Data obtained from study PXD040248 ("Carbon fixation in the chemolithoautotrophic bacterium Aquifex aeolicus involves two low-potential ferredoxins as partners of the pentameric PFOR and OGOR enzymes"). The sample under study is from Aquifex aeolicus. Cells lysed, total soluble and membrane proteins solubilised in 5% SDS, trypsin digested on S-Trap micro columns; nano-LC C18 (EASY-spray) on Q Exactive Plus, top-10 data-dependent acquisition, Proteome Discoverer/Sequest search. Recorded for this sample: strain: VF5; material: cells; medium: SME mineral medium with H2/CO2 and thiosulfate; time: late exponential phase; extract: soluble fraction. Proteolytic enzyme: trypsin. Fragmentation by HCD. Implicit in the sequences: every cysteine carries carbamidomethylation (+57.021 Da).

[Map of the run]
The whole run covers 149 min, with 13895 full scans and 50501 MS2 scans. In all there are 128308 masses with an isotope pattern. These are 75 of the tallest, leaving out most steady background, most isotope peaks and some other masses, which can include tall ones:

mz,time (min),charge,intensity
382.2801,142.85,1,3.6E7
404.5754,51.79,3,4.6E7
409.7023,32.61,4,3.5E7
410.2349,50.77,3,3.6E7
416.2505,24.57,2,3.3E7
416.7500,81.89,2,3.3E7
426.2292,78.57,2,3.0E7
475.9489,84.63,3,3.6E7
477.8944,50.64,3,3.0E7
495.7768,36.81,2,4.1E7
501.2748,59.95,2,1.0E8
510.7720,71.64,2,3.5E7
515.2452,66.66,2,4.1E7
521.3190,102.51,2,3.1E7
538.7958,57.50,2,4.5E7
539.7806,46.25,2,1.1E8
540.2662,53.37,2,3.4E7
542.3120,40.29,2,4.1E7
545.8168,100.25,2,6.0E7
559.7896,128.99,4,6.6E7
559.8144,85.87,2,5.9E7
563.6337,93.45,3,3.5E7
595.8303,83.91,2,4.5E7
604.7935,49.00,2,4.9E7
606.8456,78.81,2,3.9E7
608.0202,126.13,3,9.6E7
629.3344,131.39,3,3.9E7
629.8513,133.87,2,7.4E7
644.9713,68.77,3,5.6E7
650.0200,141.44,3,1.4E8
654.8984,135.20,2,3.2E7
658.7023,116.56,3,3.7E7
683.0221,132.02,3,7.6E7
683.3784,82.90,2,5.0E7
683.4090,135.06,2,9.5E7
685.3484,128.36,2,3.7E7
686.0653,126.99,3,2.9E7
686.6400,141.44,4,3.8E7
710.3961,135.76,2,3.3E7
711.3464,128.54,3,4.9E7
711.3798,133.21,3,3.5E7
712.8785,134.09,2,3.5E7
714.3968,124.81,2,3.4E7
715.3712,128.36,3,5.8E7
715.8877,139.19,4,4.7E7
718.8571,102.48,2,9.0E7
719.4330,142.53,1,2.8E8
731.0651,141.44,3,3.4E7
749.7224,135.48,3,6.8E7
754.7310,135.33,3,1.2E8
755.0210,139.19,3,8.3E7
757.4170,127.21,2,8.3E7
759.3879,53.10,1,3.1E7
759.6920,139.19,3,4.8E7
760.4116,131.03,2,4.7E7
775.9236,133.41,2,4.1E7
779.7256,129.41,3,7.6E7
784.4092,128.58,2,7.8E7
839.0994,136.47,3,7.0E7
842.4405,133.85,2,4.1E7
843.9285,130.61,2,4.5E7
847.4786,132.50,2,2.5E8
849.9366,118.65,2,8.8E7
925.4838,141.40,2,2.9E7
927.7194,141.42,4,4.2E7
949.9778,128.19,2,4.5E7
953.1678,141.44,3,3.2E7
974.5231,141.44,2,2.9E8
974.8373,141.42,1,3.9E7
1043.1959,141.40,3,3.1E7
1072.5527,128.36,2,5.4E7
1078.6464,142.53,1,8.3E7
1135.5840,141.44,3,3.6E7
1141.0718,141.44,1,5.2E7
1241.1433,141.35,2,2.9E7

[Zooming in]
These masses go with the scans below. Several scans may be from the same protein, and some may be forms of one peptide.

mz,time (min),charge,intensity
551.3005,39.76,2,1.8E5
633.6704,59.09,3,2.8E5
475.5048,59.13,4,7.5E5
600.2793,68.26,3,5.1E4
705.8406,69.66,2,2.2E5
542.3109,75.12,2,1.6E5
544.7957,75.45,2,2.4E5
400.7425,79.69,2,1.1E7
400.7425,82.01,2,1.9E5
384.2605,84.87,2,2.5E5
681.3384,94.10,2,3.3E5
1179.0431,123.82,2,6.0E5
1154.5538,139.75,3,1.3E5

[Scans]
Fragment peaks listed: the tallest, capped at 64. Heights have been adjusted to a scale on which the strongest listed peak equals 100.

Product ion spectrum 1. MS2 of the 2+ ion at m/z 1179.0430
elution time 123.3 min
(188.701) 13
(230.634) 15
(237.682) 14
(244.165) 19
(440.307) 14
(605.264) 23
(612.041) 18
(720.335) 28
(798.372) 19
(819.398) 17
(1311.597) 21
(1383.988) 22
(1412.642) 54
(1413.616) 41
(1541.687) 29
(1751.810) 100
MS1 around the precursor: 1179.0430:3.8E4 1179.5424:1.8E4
Peak identities: -
Top candidate: no reliable match
Seems to contain ions of: FTGQGNPLETSEEFVNTTCPK/2 at m/z 1178.54, with y2 244.165, b6 605.264, y6 720.335, y7 819.398, y11 1311.597, y12 1412.642, y13 1541.687, y15 1751.810

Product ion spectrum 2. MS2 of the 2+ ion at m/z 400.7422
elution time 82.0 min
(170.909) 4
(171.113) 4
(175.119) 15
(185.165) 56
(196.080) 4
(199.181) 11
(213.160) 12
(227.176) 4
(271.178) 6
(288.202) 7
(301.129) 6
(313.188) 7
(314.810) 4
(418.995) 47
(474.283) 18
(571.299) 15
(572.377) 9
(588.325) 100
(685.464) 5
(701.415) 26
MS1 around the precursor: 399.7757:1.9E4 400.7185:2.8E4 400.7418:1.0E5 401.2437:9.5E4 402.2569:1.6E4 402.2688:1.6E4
Peak identities:
- 175.119: y1 +R
- 588.325: y7
- 701.415: y8 +L
- 213.160: b2 +VL
- 571.299: y7-NH3
- 185.165: a2
Top candidate: VLKGGGGGR, probability 25%

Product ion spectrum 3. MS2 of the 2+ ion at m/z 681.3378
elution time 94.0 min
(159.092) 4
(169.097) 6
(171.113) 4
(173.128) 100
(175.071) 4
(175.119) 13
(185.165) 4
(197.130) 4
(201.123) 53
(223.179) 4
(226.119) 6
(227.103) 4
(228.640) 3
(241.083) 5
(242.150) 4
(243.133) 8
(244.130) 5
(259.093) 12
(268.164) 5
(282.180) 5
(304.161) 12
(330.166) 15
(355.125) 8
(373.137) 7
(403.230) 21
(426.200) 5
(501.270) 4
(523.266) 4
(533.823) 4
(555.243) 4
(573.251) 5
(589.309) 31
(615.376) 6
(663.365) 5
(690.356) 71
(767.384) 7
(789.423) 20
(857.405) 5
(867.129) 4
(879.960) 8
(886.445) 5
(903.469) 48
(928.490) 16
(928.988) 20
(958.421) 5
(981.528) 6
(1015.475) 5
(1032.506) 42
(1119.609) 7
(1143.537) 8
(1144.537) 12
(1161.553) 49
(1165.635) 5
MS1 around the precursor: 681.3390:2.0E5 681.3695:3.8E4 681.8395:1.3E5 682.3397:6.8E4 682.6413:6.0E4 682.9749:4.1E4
Peak identities:
- 175.119: y1 +R
- 304.161: y2 +E
- 403.230: y3 +V
- 589.309: y4 +W
- 690.356: y5 +T
- 789.423: y6 +V
- 903.469: y7 +N
- 1032.506: y8 +E
- 1161.553: y9 +E
- 201.123: b2 +SL
- 330.166: b3 +E
- 573.251: b5 +EN
- 886.445: y7-NH3
- 1015.475: y8-NH3
- 1143.537: y9-H2O
- 555.243: b5-H2O
- 173.128: a2
- 241.083: EE-H2O internal
- 243.133: LE internal
- 259.093: EE internal
- 355.125: EEN-H2O internal
- 373.137: EEN internal
- 159.092: imm(W)
Top candidate: SLEENVTWVER, probability 99%

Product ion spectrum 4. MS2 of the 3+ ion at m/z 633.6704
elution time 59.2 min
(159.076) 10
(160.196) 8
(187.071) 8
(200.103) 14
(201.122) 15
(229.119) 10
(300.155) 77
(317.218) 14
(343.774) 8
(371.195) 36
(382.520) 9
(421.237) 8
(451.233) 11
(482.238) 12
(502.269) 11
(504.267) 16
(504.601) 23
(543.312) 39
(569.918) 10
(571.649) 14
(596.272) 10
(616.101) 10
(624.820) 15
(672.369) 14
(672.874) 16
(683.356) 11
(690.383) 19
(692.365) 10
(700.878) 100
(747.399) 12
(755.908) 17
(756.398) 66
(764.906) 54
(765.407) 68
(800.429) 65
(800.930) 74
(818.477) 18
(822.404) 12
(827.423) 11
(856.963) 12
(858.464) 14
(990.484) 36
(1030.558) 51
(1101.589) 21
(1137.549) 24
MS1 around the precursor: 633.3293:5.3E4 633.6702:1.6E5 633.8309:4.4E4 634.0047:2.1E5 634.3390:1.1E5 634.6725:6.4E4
Peak identities:
- 317.218: y3 +AVK
- 543.312: y5 +PE
- 690.383: y6 +F
- 818.477: y7 +K
- 1030.558: y9 +PD
- 1101.589: y10 +A
- 672.369: y13 2+ +GGK
- 700.878: y14 2+ +G
- 764.906: y15 2+ +Q
- 800.429: y16 2+ +A
- 856.963: y17 2+ +L
- 571.649: y17 3+
- 187.071: b2 +AD
- 300.155: b3 +L
- 371.195: b4 +A
- 827.423: b17 2+
- 692.365: y14-NH3 2+
- 755.908: y15-H2O 2+
- 756.398: y15-NH3 2+
- 596.272: b7-NH3
- 159.076: a2
- 200.103: AQ internal
- 201.122: DL-CO internal
- 229.119: DL internal
- 502.269: KFPE internal
- 672.874: y13 2+ 13C
- 765.407: y15 2+ 13C
- 800.930: y16 2+ 13C
Top candidate: ADLAQGGGKAPDKFPEAVK, probability 99%

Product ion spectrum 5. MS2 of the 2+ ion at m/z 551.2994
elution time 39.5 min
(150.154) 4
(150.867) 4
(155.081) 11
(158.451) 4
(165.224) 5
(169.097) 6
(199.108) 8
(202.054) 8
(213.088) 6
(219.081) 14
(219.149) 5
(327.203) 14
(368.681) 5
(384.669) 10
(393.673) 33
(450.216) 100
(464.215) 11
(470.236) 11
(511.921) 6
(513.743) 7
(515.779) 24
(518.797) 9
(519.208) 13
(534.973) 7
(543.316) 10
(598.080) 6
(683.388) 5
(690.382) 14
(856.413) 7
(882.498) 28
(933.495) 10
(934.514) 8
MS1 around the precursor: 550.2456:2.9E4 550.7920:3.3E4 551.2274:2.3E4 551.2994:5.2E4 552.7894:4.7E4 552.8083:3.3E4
Peak identities:
- 543.316: y5
- 690.382: y6 +F
- 933.495: y8 +DK
- 515.779: y9 2+ +P
- 169.097: b2 +AP
- 856.413: b8
Top candidate: APDKFPEAVK, probability 99%

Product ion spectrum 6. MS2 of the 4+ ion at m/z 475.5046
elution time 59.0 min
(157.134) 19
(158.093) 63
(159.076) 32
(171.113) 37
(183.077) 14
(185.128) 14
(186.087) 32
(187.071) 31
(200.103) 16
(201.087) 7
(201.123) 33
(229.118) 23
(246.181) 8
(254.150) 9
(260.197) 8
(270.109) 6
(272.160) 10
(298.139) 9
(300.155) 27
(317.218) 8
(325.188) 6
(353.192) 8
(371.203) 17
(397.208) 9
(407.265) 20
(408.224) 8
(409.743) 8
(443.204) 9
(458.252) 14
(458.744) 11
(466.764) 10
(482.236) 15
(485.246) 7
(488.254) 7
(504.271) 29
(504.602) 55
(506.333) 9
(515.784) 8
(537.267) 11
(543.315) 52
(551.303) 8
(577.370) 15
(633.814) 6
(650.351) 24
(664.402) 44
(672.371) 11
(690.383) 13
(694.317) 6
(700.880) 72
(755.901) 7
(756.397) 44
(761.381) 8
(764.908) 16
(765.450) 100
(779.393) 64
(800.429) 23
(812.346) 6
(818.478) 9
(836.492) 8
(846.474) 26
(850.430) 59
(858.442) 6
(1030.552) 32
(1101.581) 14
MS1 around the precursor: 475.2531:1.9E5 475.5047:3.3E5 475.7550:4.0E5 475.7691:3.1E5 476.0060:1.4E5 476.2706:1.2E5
The same neutral mass as scan 4, in a different charge state and at about the same time. The peaks in common include that scan's y6, y7, y9, y10, y13 2+, y14 2+, y15 2+ and y16 2+.
Peak identities:
- 246.181: y2 +VK
- 317.218: y3 +A
- 543.315: y5 +PE
- 272.160: y5 2+
- 690.383: y6 +F
- 818.478: y7 +K
- 409.743: y7 2+
- 1030.552: y9 +PD
- 515.784: y9 2+
- 1101.581: y10 +A
- 551.303: y10 2+
- 672.371: y13 2+ +GGK
- 700.880: y14 2+ +G
- 764.908: y15 2+ +Q
- 800.429: y16 2+ +A
- 187.071: b2 +AD
- 300.155: b3 +L
- 485.246: b15 3+
- 458.252: y8-H2O 2+
- 458.744: y8-NH3 2+
- 755.901: y15-H2O 2+
- 756.397: y15-NH3 2+
- 159.076: a2
- 298.139: PEA internal
- 397.208: PEAV internal
Top candidate: ADLAQGGGKAPDKFPEAVK, probability 99%
Looks chimeric with: NATSAVFLK/2 at m/z 475.77, with b2 186.087, y2 260.197, y3 407.265, y4 506.333, y5 577.370, y6 664.402, y7 765.450, y8 836.492

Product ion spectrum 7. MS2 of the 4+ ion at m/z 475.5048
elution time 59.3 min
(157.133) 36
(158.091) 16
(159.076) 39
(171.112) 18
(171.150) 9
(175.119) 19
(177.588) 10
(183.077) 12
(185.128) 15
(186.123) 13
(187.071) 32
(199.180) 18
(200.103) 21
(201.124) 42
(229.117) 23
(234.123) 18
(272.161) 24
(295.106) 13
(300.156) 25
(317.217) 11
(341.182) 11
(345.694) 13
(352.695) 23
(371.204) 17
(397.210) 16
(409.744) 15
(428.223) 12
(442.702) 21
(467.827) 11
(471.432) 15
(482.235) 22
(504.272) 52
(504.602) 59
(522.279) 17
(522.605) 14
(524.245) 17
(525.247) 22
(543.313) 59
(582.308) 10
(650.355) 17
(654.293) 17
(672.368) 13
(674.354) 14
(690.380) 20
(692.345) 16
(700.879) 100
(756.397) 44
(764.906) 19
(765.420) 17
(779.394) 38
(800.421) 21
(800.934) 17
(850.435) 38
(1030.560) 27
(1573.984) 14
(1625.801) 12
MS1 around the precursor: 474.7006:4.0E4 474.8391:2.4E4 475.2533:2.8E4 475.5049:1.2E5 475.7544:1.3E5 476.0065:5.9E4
The same neutral mass as scan 4, in a different charge state and at about the same time. The peaks in common include scan 4's y3, y5, y6, y9, y13 2+, y14 2+, y15 2+ and y16 2+.
Peak identities:
- 317.217: y3 +AVK
- 543.313: y5 +PE
- 272.161: y5 2+
- 690.380: y6 +F
- 345.694: y6 2+
- 409.744: y7 2+ +K
- 1030.560: y9 +PD
- 672.368: y13 2+
- 700.879: y14 2+ +G
- 764.906: y15 2+ +Q
- 800.421: y16 2+ +A
- 187.071: b2 +AD
- 300.156: b3 +L
- 756.397: y15-NH3 2+
- 159.076: a2
- 341.182: PDK internal
- 397.210: PEAV internal
Top candidate: ADLAQGGGKAPDKFPEAVK, probability 99%

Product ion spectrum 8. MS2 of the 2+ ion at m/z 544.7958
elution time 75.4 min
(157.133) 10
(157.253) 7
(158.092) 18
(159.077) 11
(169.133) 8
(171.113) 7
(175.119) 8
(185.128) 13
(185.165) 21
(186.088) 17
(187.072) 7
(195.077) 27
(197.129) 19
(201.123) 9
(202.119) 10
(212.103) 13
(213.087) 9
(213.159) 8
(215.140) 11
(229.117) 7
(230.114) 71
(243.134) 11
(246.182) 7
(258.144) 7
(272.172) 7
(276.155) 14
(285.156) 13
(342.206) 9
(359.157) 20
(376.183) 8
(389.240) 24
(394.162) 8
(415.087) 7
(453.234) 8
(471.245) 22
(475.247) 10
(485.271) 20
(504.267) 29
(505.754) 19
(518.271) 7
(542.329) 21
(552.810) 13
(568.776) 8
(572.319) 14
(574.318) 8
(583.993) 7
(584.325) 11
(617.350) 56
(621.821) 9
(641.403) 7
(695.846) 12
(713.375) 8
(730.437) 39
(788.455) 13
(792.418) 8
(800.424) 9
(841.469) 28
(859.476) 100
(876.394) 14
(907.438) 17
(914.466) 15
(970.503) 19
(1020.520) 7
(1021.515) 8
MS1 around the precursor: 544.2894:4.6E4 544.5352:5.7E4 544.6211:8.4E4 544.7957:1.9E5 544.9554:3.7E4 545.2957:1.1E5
Peak identities:
- 276.155: y2 +EK
- 389.240: y3 +L
- 504.267: y4 +D
- 617.350: y5 +L
- 730.437: y6 +I
- 859.476: y7 +E
- 230.114: b2 +TQ
- 359.157: b3 +E
- 258.144: y2-H2O
- 841.469: y7-H2O
- 970.503: y8-NH3
- 485.271: y8-H2O 2+
- 212.103: b2-H2O
- 213.087: b2-NH3
- 202.119: a2
- 201.123: LD-CO internal
- 215.140: EI-CO internal
- 229.117: LD internal
- 243.134: EI internal
- 471.245: EILD internal
Top candidate: TQEILDLEK, probability 99%

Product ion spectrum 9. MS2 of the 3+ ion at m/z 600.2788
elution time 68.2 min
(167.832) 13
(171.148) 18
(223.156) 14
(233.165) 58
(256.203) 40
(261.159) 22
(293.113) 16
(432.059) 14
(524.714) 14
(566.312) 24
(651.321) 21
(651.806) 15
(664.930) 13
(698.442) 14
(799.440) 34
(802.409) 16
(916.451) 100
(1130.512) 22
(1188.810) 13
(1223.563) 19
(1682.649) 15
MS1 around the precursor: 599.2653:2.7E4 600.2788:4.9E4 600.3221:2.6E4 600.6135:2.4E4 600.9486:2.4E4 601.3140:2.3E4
Peak identities: -
Top candidate: unknown

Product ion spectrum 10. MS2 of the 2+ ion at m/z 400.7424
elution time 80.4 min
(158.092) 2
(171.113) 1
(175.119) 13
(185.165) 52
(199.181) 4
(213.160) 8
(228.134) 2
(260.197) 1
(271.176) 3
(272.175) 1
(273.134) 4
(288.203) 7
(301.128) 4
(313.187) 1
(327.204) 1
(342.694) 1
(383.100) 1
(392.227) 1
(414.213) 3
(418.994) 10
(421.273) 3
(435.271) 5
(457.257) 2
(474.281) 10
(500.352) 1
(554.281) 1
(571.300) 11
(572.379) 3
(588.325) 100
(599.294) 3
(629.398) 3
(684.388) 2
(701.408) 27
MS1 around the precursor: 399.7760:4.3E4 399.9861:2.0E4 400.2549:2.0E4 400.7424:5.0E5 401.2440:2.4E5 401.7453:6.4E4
Peak identities: -
Top candidate: none found

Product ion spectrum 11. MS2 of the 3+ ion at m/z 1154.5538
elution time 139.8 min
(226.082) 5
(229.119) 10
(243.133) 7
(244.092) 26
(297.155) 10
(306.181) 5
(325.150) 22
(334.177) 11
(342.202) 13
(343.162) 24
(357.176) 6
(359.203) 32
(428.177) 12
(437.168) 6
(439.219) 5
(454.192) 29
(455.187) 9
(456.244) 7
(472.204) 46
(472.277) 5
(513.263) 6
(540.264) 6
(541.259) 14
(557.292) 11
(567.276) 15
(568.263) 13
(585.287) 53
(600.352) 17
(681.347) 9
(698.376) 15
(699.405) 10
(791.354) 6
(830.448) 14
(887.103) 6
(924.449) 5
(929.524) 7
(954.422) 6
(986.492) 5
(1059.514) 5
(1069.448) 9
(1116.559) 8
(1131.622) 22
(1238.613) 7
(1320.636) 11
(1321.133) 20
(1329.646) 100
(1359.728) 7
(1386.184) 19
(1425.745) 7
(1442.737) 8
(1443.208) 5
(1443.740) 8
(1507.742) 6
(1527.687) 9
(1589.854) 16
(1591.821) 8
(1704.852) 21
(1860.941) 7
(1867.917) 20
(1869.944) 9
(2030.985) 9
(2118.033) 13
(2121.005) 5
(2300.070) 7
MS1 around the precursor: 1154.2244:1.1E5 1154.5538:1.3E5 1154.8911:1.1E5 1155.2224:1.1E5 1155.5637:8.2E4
Peak identities: -
Top candidate: no confident match

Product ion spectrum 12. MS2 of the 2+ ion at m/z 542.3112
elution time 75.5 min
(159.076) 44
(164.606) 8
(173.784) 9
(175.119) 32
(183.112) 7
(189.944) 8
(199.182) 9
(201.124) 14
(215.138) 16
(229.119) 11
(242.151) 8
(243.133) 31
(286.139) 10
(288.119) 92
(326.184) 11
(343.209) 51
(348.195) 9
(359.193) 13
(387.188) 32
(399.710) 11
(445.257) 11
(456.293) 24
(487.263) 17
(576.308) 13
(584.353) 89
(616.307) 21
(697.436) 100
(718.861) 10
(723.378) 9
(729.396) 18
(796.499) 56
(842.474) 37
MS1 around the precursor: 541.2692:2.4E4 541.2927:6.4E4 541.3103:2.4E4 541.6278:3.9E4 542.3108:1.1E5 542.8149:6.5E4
Peak identities: -
Top candidate: no reliable match

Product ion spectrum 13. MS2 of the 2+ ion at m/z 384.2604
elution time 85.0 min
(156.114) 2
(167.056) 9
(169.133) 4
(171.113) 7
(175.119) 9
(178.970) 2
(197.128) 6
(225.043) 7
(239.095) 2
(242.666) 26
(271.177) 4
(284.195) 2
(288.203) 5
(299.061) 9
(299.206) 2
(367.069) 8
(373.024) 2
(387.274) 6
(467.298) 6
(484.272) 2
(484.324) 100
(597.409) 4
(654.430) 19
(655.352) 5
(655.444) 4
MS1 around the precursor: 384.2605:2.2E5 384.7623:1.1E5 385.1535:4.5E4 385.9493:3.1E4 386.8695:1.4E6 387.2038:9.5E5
Peak identities:
- 175.119: y1 +R
- 288.203: y2 +I
- 387.274: y3 +V
- 484.324: y4 +P
- 242.666: y4 2+
- 597.409: y5 +I
- 299.206: y5 2+
- 654.430: y6 +G
- 171.113: b2 +LG
- 284.195: b3 +I
- 271.177: y2-NH3
- 467.298: y4-NH3
- 169.133: PV-CO internal
- 197.128: PV internal
Top candidate: LGIPVIR, probability 99%

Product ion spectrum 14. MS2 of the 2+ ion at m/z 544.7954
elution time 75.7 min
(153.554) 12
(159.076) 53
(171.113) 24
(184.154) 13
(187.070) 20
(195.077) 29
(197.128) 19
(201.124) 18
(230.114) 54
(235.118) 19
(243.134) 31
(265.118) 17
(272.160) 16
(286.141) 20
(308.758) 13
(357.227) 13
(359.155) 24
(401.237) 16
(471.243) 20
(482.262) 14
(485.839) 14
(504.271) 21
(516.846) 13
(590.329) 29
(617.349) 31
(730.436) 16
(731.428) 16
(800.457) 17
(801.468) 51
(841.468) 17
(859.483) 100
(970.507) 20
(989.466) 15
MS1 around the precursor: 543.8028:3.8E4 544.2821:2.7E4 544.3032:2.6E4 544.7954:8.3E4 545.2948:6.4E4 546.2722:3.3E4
Same precursor as scan 8 and at about the same time. Shared peaks include that scan's b2, b3, y4, y5, y6 and y7.
Peak identities:
- 504.271: y4
- 617.349: y5 +L
- 730.436: y6 +I
- 859.483: y7 +E
- 230.114: b2 +TQ
- 359.155: b3 +E
- 841.468: y7-H2O
- 970.507: y8-NH3
- 471.243: EILD internal
Top candidate: TQEILDLEK, probability 99%

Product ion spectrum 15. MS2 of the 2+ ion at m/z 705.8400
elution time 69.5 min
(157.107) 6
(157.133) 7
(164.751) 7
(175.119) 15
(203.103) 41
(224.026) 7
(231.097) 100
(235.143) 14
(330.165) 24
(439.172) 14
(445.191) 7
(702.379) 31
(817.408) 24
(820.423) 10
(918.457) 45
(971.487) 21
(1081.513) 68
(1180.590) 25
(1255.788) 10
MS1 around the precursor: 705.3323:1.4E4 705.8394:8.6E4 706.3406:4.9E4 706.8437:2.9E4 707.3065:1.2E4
Peak identities:
- 175.119: y1 +R
- 702.379: y6
- 817.408: y7 +D
- 918.457: y8 +T
- 1081.513: y9 +Y
- 1180.590: y10 +V
- 231.097: b2 +TE
- 330.165: b3 +V
- 157.107: y1-H2O
- 203.103: a2
Top candidate: TEVYTDGEVIER, probability 99%

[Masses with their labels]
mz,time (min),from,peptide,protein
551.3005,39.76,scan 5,APDKFPEAVK,alaS
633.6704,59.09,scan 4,ADLAQGGGKAPDKFPEAVK,alaS
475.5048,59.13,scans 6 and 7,ADLAQGGGKAPDKFPEAVK,alaS
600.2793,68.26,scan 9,not assigned,-
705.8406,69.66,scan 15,TEVYTDGEVIER,lipoate--protein ligase (O67765)
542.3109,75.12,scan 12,not assigned,-
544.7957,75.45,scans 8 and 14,TQEILDLEK,lipoate--protein ligase (O67765)
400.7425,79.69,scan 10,not assigned,-
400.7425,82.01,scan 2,VLKGGGGGR (only a guess),"alaS, if the peptide is right"
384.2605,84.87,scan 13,LGIPVIR,lipoate--protein ligase (O67765)
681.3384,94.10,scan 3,SLEENVTWVER,lipoate--protein ligase (O67765)
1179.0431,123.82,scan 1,not assigned,-
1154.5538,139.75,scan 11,not assigned,-

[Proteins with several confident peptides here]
- Scans 3, 8, 13, 14 and 15: 4 peptides of lipoate--protein ligase (aq_1952, O67765). These scans cover residues 47-55, 59-65, 179-189 and 274-285 of its 345 residues.
- Scans 4, 5, 6 and 7: 2 peptides of Alanine--tRNA ligase (alaS, O67323). These scans cover residues 841-859 of its 867 residues. Scan 2 may belong here too.